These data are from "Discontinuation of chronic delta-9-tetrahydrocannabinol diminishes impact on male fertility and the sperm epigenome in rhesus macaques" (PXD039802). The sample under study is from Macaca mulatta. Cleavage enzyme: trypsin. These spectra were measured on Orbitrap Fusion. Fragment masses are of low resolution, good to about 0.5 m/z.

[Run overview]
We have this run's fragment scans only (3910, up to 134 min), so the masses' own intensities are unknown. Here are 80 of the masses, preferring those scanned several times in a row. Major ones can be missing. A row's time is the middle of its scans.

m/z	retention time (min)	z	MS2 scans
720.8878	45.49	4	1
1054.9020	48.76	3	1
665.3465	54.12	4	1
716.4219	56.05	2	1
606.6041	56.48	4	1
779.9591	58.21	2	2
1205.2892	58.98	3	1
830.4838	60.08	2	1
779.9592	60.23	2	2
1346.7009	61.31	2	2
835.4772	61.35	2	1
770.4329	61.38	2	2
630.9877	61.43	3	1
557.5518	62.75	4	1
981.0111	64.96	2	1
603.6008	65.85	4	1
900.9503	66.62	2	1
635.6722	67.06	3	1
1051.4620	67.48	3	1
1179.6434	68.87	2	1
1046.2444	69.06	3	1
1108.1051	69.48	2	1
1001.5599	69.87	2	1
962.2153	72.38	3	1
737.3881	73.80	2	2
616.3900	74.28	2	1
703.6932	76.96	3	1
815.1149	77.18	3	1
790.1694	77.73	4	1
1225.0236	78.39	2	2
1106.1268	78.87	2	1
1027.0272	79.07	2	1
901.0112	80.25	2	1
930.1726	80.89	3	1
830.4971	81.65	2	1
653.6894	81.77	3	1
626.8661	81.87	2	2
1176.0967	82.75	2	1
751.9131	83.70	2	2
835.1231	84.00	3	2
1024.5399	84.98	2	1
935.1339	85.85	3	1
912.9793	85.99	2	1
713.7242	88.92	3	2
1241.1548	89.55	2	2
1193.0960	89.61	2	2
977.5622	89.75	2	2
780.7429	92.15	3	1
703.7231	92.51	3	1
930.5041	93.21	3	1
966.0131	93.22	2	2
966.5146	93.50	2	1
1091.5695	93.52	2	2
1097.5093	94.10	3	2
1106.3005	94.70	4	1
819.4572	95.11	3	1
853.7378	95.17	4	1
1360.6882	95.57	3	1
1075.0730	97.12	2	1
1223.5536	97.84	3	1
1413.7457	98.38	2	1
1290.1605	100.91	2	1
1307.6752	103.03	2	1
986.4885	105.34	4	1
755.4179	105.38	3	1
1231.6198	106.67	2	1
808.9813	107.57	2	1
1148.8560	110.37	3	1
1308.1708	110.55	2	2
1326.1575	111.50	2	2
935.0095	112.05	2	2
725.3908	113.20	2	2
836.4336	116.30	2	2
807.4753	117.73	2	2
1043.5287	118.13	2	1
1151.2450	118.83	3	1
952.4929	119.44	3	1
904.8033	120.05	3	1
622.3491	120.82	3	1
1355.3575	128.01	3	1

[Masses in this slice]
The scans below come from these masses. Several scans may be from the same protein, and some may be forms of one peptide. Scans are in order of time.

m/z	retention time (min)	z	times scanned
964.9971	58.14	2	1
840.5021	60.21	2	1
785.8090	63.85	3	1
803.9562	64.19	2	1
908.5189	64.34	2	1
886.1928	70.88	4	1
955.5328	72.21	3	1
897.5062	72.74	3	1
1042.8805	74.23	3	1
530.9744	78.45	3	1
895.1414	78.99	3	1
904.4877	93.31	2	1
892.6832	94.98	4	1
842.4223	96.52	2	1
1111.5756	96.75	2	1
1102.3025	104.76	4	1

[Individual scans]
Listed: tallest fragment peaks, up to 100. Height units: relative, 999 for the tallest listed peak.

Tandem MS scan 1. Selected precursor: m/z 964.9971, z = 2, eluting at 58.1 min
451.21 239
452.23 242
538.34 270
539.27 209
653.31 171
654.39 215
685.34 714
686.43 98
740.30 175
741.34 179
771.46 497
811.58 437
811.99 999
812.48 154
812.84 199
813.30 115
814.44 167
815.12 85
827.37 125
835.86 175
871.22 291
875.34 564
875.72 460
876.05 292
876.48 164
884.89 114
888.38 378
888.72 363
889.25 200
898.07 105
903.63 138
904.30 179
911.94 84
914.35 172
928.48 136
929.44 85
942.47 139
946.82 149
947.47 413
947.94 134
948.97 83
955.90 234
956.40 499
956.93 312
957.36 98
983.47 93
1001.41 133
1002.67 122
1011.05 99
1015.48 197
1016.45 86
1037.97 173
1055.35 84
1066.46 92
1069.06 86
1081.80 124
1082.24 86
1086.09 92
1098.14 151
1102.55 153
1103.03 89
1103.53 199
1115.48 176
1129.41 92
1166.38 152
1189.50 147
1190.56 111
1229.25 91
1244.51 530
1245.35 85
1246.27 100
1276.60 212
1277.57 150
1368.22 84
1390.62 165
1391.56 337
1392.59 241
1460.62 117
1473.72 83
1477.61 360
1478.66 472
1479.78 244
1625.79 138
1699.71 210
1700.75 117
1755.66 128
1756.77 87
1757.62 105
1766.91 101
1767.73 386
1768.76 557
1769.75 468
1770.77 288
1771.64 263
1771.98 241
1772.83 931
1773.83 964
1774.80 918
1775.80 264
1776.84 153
Annotated peaks: 451.21 [y_1], 538.34 [y_2], 685.34 [y_3], 814.44 [y_4], 928.48 [y_5], 1015.48 [y_6], 1102.55 [y_7], 1189.50 [y_8], 1276.60 [y_9], 1390.62 [y_10], 1477.61 [y_11], 452.23 [b_1], 539.27 [b_2], 653.31 [b_3], 740.30 [b_4], 827.37 [b_5], 914.35 [b_6], 1001.41 [b_7], 1115.48 [b_8], 1244.51 [b_9], 1391.56 [b_10], 1478.66 [b_11], 983.47 [b_7-H2O], 1460.62 [b_11-H2O or y_11-NH3], 956.40 [parent-H2O²⁺], 956.93 [parent-NH3²⁺], 686.43 [y_3 isotope], 929.44 [y_5 isotope], 1016.45 [y_6 isotope], 1190.56 [y_8 isotope], 1245.35 [b_9 isotope], 1277.57 [y_9 isotope], 1392.59 [b_10 isotope], 1479.78 [b_11 isotope]
Match: [TMTpro]-FSNSSSSNEFSK[TMTpro]
Match confidence: 0.99
Also possible: nothing close

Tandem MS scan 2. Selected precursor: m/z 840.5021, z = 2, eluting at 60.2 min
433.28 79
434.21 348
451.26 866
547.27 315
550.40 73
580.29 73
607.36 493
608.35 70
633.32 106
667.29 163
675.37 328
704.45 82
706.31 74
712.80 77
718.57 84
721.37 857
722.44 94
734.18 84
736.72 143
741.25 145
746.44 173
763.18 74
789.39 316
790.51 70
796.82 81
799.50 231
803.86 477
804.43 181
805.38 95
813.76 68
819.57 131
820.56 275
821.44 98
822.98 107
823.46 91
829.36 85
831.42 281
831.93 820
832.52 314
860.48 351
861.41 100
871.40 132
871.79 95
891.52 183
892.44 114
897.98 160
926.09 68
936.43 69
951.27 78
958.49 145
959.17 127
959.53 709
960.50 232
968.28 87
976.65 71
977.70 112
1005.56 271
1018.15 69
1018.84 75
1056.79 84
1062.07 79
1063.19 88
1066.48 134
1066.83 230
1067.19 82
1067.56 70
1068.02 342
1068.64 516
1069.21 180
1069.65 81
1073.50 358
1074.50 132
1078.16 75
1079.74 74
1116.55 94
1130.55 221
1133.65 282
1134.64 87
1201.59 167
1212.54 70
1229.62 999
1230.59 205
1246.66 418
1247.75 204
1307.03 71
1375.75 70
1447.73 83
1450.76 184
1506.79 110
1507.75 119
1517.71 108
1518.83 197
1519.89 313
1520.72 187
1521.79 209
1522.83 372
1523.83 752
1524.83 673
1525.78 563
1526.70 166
Annotated peaks: 451.26 [y_1], 550.40 [y_2], 607.36 [y_3], 721.37 [y_4], 820.56 [y_5], 891.52 [y_6], 1005.56 [y_7], 1133.65 [y_8], 1246.66 [y_9], 434.21 [b_1], 547.27 [b_2], 675.37 [b_3], 789.39 [b_4], 860.48 [b_5], 959.53 [b_6], 1073.50 [b_7], 1130.55 [b_8], 1229.62 [b_9], 433.28 [y_1-H2O], 1116.55 [y_8-NH3], 1212.54 [b_9-NH3], 1201.59 [a_9], 831.93 [parent-H2O²⁺], 608.35 [y_3 isotope], 722.44 [y_4 isotope], 790.51 [b_4 isotope], 821.44 [y_5 isotope], 861.41 [b_5 isotope], 892.44 [y_6 isotope], 960.50 [b_6 isotope], 1074.50 [b_7 isotope], 1134.64 [y_8 isotope], 1230.59 [b_9 isotope], 1247.75 [y_9 isotope]
Match: [TMTpro]-EIQNAVNGVK[TMTpro]
Match confidence: 0.99
Also possible: nothing close

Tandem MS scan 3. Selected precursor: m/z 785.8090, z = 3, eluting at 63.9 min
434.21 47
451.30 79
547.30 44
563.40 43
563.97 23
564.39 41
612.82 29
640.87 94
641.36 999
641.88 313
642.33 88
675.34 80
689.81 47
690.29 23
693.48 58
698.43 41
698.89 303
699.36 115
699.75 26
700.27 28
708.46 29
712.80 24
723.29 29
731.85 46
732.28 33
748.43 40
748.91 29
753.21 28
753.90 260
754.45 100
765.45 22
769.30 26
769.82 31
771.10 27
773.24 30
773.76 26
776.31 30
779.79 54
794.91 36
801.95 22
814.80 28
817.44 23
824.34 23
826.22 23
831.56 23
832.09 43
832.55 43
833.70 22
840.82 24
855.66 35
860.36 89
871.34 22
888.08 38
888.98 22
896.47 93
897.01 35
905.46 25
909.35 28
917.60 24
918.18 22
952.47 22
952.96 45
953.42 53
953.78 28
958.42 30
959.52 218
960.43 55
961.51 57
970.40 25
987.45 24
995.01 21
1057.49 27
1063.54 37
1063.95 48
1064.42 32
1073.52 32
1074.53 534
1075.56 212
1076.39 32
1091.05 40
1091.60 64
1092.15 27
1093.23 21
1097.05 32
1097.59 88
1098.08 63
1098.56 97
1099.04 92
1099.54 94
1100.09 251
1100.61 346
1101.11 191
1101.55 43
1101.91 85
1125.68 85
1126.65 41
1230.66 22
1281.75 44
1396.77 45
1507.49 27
Compared with scan 2, the neutral mass is about 675.42 Da heavier. Recurring here: that scan's b_5, b_6 and y_1. Moved by the same mass: scan 2's y_4 to 1396.77 (y_7 here).
Annotated peaks: 451.30 [y_1], 693.48 [y_3], 1125.68 [y_4], 1281.75 [y_6], 641.36 [y_6²⁺], 1396.77 [y_7], 698.89 [y_7²⁺], 748.43 [y_8²⁺], 961.51 [y_12²⁺], 860.36 [b_5], 959.52 [b_6], 1074.53 [b_7], 1230.66 [b_9], 960.43 [b_6 isotope], 1075.56 [b_7 isotope], 1126.65 [y_4 isotope]
Match: [TMTpro]-EIQNAVN[Deamidated]GVK[TMTpro]EIK[TMTpro]
Match confidence: 0.99
Also possible: nothing close

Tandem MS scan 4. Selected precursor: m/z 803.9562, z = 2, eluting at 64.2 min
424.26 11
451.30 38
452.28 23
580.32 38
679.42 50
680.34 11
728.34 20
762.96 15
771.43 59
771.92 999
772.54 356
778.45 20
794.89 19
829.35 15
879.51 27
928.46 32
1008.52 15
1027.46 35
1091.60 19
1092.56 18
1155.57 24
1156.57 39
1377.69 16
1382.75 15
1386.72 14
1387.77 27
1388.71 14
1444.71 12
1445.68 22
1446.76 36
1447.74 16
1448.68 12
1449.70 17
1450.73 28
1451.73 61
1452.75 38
Annotated peaks: 451.30 [y_1], 580.32 [y_2], 679.42 [y_3], 879.51 [y_5], 1155.57 [y_7], 452.28 [b_1], 728.34 [b_3], 829.35 [b_4], 928.46 [b_5], 1027.46 [b_6], 1156.57 [b_7], 424.26 [a_1], 680.34 [y_3 isotope]
Match: [TMTpro]-FM[Oxidation]ETVVEK[TMTpro]
Match confidence: 0.90
Also possible: nothing close

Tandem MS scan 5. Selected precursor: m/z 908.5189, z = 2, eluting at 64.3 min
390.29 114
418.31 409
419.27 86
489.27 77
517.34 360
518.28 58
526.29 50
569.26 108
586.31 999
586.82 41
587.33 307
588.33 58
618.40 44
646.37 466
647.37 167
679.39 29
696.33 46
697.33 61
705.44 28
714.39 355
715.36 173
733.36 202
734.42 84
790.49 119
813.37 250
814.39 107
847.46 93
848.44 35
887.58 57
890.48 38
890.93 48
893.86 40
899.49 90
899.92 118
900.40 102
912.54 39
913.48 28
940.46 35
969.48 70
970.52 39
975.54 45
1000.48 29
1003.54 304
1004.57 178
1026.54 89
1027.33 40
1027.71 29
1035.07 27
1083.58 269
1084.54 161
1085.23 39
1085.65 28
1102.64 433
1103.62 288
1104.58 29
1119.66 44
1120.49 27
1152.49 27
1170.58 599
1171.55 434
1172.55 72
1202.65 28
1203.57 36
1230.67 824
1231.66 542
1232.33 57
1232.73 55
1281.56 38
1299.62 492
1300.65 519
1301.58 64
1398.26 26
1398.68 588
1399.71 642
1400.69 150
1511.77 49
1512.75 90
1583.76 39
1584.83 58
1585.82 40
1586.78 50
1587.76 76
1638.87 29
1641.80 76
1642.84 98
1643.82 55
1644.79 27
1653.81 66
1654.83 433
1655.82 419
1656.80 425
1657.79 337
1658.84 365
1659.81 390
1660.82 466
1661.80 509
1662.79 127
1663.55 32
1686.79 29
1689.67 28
Annotated peaks: 489.27 [y_5], 586.31 [y_6], 714.39 [y_7], 813.37 [y_8], 890.48 [b_7], 1003.54 [b_8], 1102.64 [b_9], 1230.67 [b_10], 1641.80 [b_15], 569.26 [y_6-NH3], 696.33 [y_7-H2O], 697.33 [y_7-NH3], 1511.77 [b_14-NH3], 975.54 [a_8], 1202.65 [a_10], 899.49 [parent-H2O²⁺], 715.36 [y_7 isotope], 814.39 [y_8 isotope], 1004.57 [b_8 isotope], 1103.62 [b_9 isotope], 1231.66 [b_10 isotope]
Match: [TMTpro]-VVESGGGLVQPGGSLR
Match confidence: 0.90
Also possible: nothing close

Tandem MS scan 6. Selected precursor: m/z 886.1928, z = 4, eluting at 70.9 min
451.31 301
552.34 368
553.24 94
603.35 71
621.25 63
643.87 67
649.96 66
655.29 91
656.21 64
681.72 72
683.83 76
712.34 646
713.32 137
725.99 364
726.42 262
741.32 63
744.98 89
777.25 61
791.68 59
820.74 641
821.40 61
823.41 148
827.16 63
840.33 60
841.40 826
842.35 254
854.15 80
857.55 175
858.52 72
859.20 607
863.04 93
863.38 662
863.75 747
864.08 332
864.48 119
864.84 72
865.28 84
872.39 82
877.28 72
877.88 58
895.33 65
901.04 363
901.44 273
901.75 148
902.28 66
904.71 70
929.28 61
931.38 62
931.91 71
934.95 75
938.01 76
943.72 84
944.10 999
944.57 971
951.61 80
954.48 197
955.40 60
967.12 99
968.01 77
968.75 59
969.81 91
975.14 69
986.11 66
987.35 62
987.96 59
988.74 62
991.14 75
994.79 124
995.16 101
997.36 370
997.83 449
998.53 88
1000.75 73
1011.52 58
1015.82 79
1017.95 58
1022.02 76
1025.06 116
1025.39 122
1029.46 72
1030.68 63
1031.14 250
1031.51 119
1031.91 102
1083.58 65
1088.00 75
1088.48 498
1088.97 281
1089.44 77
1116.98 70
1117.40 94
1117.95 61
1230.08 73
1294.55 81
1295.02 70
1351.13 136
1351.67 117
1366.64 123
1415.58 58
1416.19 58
Annotated peaks: 451.31 [y_1], 552.34 [y_2], 712.34 [y_3], 841.40 [y_4], 954.48 [y_5], 1083.58 [y_6], 655.29 [y_8²⁺], 1366.64 [y_9], 683.83 [y_9²⁺], 741.32 [y_10²⁺], 951.61 [y_14²⁺], 1031.14 [b_13²⁺], 1088.48 [b_14²⁺], 725.99 [b_14³⁺], 1117.40 [b_15²⁺], 1230.08 [b_17²⁺], 1294.55 [b_18²⁺], 863.75 [b_18³⁺], 1351.13 [b_19²⁺], 901.04 [b_19³⁺], 944.10 [b_20³⁺], 823.41 [y_4-H2O], 820.74 [b_17³⁺ or b_9²⁺], 553.24 [y_2 isotope], 713.32 [y_3 isotope], 842.35 [y_4 isotope], 955.40 [y_5 isotope]
Match: [TMTpro]-DK[TMTpro]ATFGC[Carbamidomethyl]HDGYSLDGPEEIEC[Carbamidomethyl]TK[TMTpro]
Match confidence: 0.99
Also possible: nothing close

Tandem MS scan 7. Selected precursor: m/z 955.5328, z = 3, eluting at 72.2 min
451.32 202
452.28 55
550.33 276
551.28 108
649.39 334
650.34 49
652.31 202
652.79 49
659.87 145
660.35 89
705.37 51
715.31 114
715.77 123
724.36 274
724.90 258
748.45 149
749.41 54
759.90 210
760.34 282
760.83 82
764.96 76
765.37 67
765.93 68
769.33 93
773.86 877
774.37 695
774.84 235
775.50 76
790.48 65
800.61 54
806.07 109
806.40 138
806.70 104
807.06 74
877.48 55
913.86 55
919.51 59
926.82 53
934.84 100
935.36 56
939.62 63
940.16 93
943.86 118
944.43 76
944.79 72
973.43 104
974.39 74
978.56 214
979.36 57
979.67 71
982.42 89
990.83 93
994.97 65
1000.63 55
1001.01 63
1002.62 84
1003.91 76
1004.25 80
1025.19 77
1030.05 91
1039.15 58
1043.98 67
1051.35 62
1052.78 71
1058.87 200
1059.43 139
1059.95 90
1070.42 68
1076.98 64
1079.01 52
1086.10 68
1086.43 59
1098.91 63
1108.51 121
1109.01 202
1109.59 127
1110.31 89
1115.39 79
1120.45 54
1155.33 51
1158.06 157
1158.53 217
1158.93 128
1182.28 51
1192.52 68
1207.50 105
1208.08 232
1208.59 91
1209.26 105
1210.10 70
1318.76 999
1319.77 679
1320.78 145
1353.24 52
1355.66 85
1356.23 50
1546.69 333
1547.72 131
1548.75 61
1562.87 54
Annotated peaks: 451.32 [y_1], 550.33 [y_2], 649.39 [y_3], 748.45 [y_4], 877.48 [y_5], 978.56 [y_6], 1318.76 [y_10], 659.87 [y_10²⁺], 705.37 [b_4], 1000.63 [b_7], 652.31 [b_10²⁺], 724.36 [b_12²⁺], 1546.69 [b_13], 773.86 [b_13²⁺], 943.86 [b_17²⁺], 1058.87 [b_19²⁺], 1109.01 [b_20²⁺], 1158.53 [b_21²⁺], 1208.08 [b_22²⁺], 982.42 [b_7-H2O], 452.28 [y_1 isotope], 650.34 [y_3 isotope], 749.41 [y_4 isotope], 1319.77 [y_10 isotope], 1547.72 [b_13 isotope]
Match: [TMTpro]-VTTVASHTSDSGVPSGVTEVVVK[TMTpro]
Match confidence: 0.99
Also possible: nothing close

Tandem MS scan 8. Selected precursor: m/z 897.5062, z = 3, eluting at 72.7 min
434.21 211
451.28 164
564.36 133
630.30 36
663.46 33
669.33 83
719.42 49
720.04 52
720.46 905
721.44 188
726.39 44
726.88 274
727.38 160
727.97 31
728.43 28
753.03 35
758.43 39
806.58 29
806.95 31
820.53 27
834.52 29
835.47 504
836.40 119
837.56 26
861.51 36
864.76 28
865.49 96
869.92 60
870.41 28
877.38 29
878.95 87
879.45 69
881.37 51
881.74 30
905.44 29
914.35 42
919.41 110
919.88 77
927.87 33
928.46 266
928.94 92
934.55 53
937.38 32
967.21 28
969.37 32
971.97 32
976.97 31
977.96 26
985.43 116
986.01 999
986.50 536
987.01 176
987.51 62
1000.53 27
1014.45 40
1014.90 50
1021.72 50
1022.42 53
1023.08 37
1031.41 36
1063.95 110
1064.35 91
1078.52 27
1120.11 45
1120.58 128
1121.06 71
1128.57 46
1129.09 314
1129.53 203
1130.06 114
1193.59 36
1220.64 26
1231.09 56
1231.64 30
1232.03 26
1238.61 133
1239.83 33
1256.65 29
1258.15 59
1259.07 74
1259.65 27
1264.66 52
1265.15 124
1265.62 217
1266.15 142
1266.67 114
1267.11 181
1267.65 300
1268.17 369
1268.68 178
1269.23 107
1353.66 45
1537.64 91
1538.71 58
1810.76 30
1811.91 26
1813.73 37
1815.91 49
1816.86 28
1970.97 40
Annotated peaks: no ion series assigned
Match: unknown

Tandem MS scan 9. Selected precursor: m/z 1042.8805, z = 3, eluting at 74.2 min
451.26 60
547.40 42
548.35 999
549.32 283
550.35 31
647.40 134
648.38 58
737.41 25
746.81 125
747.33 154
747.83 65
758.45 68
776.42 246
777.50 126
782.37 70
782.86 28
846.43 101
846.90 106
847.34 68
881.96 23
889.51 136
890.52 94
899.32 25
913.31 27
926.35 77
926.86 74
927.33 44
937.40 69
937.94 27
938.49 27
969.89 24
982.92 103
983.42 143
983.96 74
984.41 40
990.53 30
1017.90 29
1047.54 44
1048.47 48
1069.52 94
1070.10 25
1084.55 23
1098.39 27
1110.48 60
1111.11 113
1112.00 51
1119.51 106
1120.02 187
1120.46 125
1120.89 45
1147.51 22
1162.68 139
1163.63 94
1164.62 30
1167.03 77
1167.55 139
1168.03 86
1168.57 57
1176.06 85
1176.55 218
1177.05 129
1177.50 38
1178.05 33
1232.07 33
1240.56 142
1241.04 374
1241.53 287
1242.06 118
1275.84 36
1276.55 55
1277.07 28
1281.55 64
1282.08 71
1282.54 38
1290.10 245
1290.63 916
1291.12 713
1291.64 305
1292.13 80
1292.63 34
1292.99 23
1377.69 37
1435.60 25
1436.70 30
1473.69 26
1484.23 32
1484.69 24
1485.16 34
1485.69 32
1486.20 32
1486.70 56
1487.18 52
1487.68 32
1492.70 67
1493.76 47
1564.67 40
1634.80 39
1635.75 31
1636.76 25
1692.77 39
Annotated peaks: 451.26 [y_1], 548.35 [y_2], 647.40 [y_3], 776.42 [y_4], 889.51 [y_5], 1047.54 [y_7], 1162.68 [y_8], 1275.84 [y_9], 1634.80 [y_12], 737.41 [b_1], 1377.69 [b_6], 1492.70 [b_7], 747.33 [b_7²⁺], 846.90 [b_9²⁺], 983.42 [b_11²⁺], 1120.02 [b_14²⁺], 1176.55 [b_15²⁺], 1241.04 [b_16²⁺], 1290.63 [b_17²⁺], 758.45 [y_4-H2O], 1167.55 [b_15-NH3²⁺ or b_15-H2O²⁺], 549.32 [y_2 isotope], 648.38 [y_3 isotope], 777.50 [y_4 isotope], 890.52 [y_5 isotope], 1163.63 [y_8 isotope], 1493.76 [b_7 isotope], 1635.75 [y_12 isotope]
Match: [TMTpro]-K[TMTpro]C[Carbamidomethyl]SYTEDAQC[Carbamidomethyl]IDGTIEVPK[TMTpro]
Match confidence: 0.99
Also possible: nothing close

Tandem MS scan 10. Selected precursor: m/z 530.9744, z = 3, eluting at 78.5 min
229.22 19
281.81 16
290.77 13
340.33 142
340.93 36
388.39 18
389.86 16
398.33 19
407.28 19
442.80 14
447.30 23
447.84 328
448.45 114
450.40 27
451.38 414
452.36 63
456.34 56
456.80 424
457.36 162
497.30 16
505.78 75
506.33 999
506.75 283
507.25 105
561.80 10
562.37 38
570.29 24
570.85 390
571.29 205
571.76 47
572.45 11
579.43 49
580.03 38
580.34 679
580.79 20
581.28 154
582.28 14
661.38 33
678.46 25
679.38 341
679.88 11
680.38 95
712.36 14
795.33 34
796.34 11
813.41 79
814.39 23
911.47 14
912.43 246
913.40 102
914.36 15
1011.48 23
Relative to scan 4, the neutral mass is about 16.00 Da lighter. Shared peaks include that scan's y_1, y_2 and y_3. Moved by the same mass: scan 4's b_3 to 712.36, b_4 to 813.41, b_5 to 912.43, b_6 to 1011.48.
Annotated peaks: 451.38 [y_1], 580.34 [y_2], 679.38 [y_3], 340.33 [y_3²⁺], 570.29 [y_7²⁺], 712.36 [b_3], 813.41 [b_4], 912.43 [b_5], 456.80 [b_5²⁺], 1011.48 [b_6], 506.33 [b_6²⁺], 571.29 [b_7²⁺], 661.38 [y_3-H2O], 795.33 [b_4-H2O], 447.84 [b_5-H2O²⁺], 796.34 [b_4-H2O isotope], 814.39 [b_4 isotope], 913.40 [b_5 isotope]
Match: [TMTpro]-FMETVVEK[TMTpro]
Match confidence: 0.98
Also possible: nothing close

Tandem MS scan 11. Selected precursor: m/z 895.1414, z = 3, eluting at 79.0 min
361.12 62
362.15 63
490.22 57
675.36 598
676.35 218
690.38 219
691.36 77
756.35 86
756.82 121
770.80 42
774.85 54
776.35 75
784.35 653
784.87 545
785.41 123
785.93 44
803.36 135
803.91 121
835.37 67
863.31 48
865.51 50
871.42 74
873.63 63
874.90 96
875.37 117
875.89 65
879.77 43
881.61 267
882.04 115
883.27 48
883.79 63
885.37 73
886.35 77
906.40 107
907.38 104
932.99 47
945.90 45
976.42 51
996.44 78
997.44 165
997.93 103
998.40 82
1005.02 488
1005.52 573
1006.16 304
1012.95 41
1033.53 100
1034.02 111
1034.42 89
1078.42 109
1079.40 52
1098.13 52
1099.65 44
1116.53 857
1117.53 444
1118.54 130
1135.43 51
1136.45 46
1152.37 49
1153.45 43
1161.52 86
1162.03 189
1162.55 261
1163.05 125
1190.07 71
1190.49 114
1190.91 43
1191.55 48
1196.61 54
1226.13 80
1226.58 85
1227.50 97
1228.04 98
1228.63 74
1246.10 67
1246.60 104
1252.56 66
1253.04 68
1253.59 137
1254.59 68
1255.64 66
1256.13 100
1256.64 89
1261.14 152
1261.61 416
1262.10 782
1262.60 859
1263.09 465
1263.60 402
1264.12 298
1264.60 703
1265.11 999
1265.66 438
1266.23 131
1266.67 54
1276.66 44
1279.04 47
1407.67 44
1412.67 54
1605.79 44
Annotated peaks: 361.12 [y_3], 490.22 [y_4], 690.38 [y_6], 906.40 [y_8], 1116.53 [y_10], 1605.79 [y_12], 803.36 [y_12²⁺], 1005.52 [y_15²⁺], 1161.52 [y_18²⁺], 362.15 [b_1], 675.36 [b_4], 835.37 [b_5], 1078.42 [b_7], 1135.43 [b_8], 784.35 [b_9²⁺], 932.99 [b_12²⁺], 997.44 [b_13²⁺], 1162.55 [b_16²⁺], 1246.60 [b_18-NH3²⁺ or b_18-H2O²⁺], 676.35 [b_4 isotope], 691.36 [y_6 isotope], 1079.40 [b_7 isotope], 1117.53 [y_10 isotope], 1136.45 [b_8 isotope]
Match: [TMTpro]-GPTDC[Carbamidomethyl]GWGK[TMTpro]PISESLESVR
Match confidence: 0.99
Also possible: nothing close

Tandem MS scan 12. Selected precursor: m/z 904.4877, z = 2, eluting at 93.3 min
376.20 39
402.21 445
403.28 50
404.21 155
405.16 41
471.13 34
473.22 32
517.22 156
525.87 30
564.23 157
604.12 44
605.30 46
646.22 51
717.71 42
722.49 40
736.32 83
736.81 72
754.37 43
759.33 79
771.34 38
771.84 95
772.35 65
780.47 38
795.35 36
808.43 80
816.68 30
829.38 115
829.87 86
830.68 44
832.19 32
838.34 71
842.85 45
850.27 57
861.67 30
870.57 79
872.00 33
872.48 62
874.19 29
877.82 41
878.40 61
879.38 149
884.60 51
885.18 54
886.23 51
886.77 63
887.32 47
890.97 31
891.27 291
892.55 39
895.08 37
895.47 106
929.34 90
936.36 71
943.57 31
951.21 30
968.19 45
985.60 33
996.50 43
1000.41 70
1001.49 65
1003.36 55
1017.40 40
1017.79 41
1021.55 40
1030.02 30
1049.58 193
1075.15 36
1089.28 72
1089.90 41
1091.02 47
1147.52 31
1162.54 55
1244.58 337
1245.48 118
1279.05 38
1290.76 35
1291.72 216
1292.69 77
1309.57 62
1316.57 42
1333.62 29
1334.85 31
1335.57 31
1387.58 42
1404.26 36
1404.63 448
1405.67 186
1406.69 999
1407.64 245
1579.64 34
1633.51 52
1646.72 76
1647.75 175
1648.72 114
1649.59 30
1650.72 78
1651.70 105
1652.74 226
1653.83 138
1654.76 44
Annotated peaks: 402.21 [y_4], 517.22 [y_5], 646.22 [y_6], 759.33 [y_7], 872.48 [y_8], 929.34 [y_9], 1000.41 [y_10], 1147.52 [y_11], 1244.58 [y_12], 1404.63 [y_13], 404.21 [b_1], 564.23 [b_2], 808.43 [b_4], 879.38 [b_5], 936.36 [b_6], 1049.58 [b_7], 1162.54 [b_8], 1291.72 [b_9], 1406.69 [b_10], 1387.58 [y_13-NH3], 376.20 [a_1], 780.47 [a_4], 1021.55 [a_7], 895.47 [parent-H2O²⁺], 403.28 [y_4 isotope], 405.16 [b_1 isotope], 1245.48 [y_12 isotope], 1292.69 [b_9 isotope], 1405.67 [y_13 isotope], 1407.64 [b_10 isotope]
Match: [TMTpro]-VC[Carbamidomethyl]PFAGILEN[Deamidated]GAVR
Match confidence: 0.98
Also possible: nothing close

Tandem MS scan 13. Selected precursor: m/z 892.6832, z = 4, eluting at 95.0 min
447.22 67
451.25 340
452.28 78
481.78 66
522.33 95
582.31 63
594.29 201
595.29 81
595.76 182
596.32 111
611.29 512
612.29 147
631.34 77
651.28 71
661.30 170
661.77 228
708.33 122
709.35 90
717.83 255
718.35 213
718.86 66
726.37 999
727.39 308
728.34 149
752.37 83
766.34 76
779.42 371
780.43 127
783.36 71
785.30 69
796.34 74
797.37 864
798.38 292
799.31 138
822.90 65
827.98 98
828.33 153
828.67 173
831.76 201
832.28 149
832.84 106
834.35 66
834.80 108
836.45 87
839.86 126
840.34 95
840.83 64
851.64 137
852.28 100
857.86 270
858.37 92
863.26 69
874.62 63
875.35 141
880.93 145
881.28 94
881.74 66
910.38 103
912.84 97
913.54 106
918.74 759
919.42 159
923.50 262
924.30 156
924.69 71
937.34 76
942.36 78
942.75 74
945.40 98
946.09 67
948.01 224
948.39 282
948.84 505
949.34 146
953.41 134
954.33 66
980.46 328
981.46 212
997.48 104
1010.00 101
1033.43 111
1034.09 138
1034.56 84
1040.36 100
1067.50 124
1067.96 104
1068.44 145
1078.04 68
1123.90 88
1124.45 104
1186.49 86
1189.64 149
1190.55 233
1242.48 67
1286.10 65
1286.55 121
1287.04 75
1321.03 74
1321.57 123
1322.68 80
Annotated peaks: 451.25 [y_1], 611.29 [y_2], 726.37 [y_3], 797.37 [y_4], 910.38 [y_5], 997.48 [y_6], 1068.44 [y_7], 945.40 [y_14²⁺], 1010.00 [y_15²⁺], 1067.50 [y_16²⁺], 1124.45 [y_17²⁺], 1189.64 [y_18²⁺], 447.22 [b_2], 594.29 [b_3], 651.28 [b_4], 779.42 [b_5], 836.45 [b_6], 923.50 [b_7], 980.46 [b_8], 1190.55 [b_10], 1321.57 [b_11], 839.86 [b_14²⁺], 953.41 [b_16²⁺], 1033.43 [b_17²⁺], 708.33 [y_3-H2O], 452.28 [y_1 isotope], 595.29 [b_3 isotope], 612.29 [y_2 isotope], 727.39 [y_3 isotope], 780.43 [b_5 isotope], 798.38 [y_4 isotope], 924.30 [b_7 isotope], 981.46 [b_8 isotope], 1322.68 [b_11 isotope]
Match: [TMTpro]-AAFGQGSGPIMLDEVQC[Carbamidomethyl]M[Oxidation]GTEASLADC[Carbamidomethyl]K[TMTpro]
Match confidence: 0.99
Also possible: nothing close

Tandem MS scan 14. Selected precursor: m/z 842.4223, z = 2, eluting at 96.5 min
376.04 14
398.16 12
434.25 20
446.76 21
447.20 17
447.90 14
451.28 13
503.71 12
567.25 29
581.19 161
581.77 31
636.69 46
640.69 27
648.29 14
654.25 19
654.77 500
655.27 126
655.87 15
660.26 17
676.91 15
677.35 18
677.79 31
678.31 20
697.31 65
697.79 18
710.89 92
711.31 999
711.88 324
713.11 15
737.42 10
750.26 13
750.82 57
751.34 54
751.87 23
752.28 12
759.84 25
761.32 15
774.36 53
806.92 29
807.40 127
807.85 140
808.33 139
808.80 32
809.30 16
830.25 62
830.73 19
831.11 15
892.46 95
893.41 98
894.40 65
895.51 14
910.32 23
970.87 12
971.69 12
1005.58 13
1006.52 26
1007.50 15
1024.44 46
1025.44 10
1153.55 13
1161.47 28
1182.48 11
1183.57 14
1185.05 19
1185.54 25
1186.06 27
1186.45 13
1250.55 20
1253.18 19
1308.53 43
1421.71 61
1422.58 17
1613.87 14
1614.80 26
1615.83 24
Annotated peaks: 910.32 [y_7], 1250.55 [y_10], 434.25 [b_1], 774.36 [b_4], 1024.44 [b_6], 1161.47 [b_7], 581.19 [b_7²⁺], 1308.53 [b_8], 654.77 [b_8²⁺], 1421.71 [b_9], 711.31 [b_9²⁺], 759.84 [b_10²⁺], 892.46 [y_7-H2O], 446.76 [y_7-H2O²⁺], 1006.52 [b_6-H2O], 1422.58 [b_9 isotope]
Match: [TMTpro]-EPQDSYHFLPF
Match confidence: 0.99
Also possible: nothing close

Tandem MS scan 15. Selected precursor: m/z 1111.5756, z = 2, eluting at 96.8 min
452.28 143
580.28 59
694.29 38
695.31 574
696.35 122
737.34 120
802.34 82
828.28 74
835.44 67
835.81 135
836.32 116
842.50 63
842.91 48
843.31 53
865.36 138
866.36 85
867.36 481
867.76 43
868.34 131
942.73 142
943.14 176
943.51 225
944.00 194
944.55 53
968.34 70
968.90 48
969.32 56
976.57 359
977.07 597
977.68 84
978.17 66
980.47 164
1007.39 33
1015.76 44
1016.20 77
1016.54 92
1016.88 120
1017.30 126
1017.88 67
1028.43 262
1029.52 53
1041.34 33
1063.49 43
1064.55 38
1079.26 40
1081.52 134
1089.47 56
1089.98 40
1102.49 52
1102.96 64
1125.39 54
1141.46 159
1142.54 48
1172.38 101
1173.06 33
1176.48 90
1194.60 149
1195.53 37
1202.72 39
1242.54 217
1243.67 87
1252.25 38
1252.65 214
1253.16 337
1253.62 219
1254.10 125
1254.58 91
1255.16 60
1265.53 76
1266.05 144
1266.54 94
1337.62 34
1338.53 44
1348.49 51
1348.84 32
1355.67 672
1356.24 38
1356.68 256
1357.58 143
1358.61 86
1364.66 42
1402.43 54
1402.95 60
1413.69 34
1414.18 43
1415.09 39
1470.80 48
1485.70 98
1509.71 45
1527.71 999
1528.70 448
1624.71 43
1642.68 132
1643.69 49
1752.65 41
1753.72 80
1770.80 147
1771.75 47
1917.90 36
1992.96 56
Annotated peaks: 737.34 [y_6], 865.36 [y_7], 1028.43 [y_8], 1141.46 [y_9], 1242.54 [y_10], 1355.67 [y_11], 1470.80 [y_12], 1527.71 [y_13], 1642.68 [y_14], 1770.80 [y_15], 452.28 [b_1], 580.28 [b_2], 695.31 [b_3], 867.36 [b_5], 980.47 [b_6], 1081.52 [b_7], 1194.60 [b_8], 1485.70 [b_10], 1337.62 [y_11-H2O], 1509.71 [y_13-H2O], 1624.71 [y_14-H2O], 1753.72 [y_15-NH3], 1063.49 [b_7-H2O], 1176.48 [b_8-H2O], 1917.90 [b_14-NH3], 1102.49 [parent-H2O²⁺], 696.35 [b_3 isotope], 866.36 [y_7 isotope], 1029.52 [y_8 isotope], 1142.54 [y_9 isotope], 1195.53 [b_8 isotope], 1243.67 [y_10 isotope], 1528.70 [y_13 isotope], 1643.69 [y_14 isotope], 1771.75 [y_15 isotope]
Match: [TMTpro]-FQDGDLTLYQSNTFLR
Match confidence: 0.99
Also possible: nothing close

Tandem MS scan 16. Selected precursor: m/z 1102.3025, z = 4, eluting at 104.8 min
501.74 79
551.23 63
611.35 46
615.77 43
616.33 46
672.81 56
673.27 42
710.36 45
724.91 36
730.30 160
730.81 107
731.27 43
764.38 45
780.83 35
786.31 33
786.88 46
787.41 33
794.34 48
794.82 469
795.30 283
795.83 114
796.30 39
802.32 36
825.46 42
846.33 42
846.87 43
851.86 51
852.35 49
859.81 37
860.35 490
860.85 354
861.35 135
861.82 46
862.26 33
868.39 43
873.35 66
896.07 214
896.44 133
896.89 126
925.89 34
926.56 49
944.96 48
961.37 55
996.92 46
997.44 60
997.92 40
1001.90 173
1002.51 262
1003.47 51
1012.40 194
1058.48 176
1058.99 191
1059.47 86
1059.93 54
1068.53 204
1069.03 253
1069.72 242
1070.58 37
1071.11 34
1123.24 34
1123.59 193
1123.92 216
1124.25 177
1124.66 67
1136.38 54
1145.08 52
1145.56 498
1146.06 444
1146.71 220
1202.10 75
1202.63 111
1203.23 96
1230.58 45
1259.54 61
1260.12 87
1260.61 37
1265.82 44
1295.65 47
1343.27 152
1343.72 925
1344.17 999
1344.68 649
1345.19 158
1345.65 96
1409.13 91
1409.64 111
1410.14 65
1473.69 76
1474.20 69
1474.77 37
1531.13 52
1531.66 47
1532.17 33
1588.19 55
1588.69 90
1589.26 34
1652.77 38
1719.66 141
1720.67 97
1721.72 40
Annotated peaks: no ion series assigned
Match: none found

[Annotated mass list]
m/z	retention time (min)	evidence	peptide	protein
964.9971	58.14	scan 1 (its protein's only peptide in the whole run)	[TMTpro]-FSNSSSSNEFSK[TMTpro]	Filaggrin 2 (A0A5F8A465) (rests on one peptide)
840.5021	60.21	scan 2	[TMTpro]-EIQNAVNGVK[TMTpro]	CLU
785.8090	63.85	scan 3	[TMTpro]-EIQNAVN[Deamidated]GVK[TMTpro]EIK[TMTpro]	CLU
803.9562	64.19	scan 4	[TMTpro]-FM[Oxidation]ETVVEK[TMTpro]	CLU
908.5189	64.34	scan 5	[TMTpro]-VVESGGGLVQPGGSLR	-
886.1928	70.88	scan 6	[TMTpro]-DK[TMTpro]ATFGC[Carbamidomethyl]HDGYSLDGPEEIEC[Carbamidomethyl]TK[TMTpro]	APOH
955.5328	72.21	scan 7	[TMTpro]-VTTVASHTSDSGVPSGVTEVVVK[TMTpro]	CLU
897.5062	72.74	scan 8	unassigned	-
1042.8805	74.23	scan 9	[TMTpro]-K[TMTpro]C[Carbamidomethyl]SYTEDAQC[Carbamidomethyl]IDGTIEVPK[TMTpro]	APOH
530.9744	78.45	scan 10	[TMTpro]-FMETVVEK[TMTpro]	CLU
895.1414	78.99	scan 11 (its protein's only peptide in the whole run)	[TMTpro]-GPTDC[Carbamidomethyl]GWGK[TMTpro]PISESLESVR	SPACA1 (rests on one peptide)
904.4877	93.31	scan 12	[TMTpro]-VC[Carbamidomethyl]PFAGILEN[Deamidated]GAVR	APOH
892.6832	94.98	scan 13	[TMTpro]-AAFGQGSGPIMLDEVQC[Carbamidomethyl]M[Oxidation]GTEASLADC[Carbamidomethyl]K[TMTpro]	LGALS3BP
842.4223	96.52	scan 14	[TMTpro]-EPQDSYHFLPF	CLU
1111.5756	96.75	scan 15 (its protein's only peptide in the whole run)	[TMTpro]-FQDGDLTLYQSNTFLR	GSTP1 (rests on one peptide)
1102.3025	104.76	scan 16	unassigned	-

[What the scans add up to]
- Scans 2, 3, 4, 7, 10 and 14: 5 peptides of Clusterin (CLU, A0A5F7ZJ02). These scans cover residues 85-97, 239-249, 426-448 and 470-477 of its 489 residues.
- Scans 6, 9 and 12: 3 peptides of Beta-2-glycoprotein 1 (APOH, F6UM69). These scans cover residues 110-123, 254-276 and 332-350 of its 371 residues.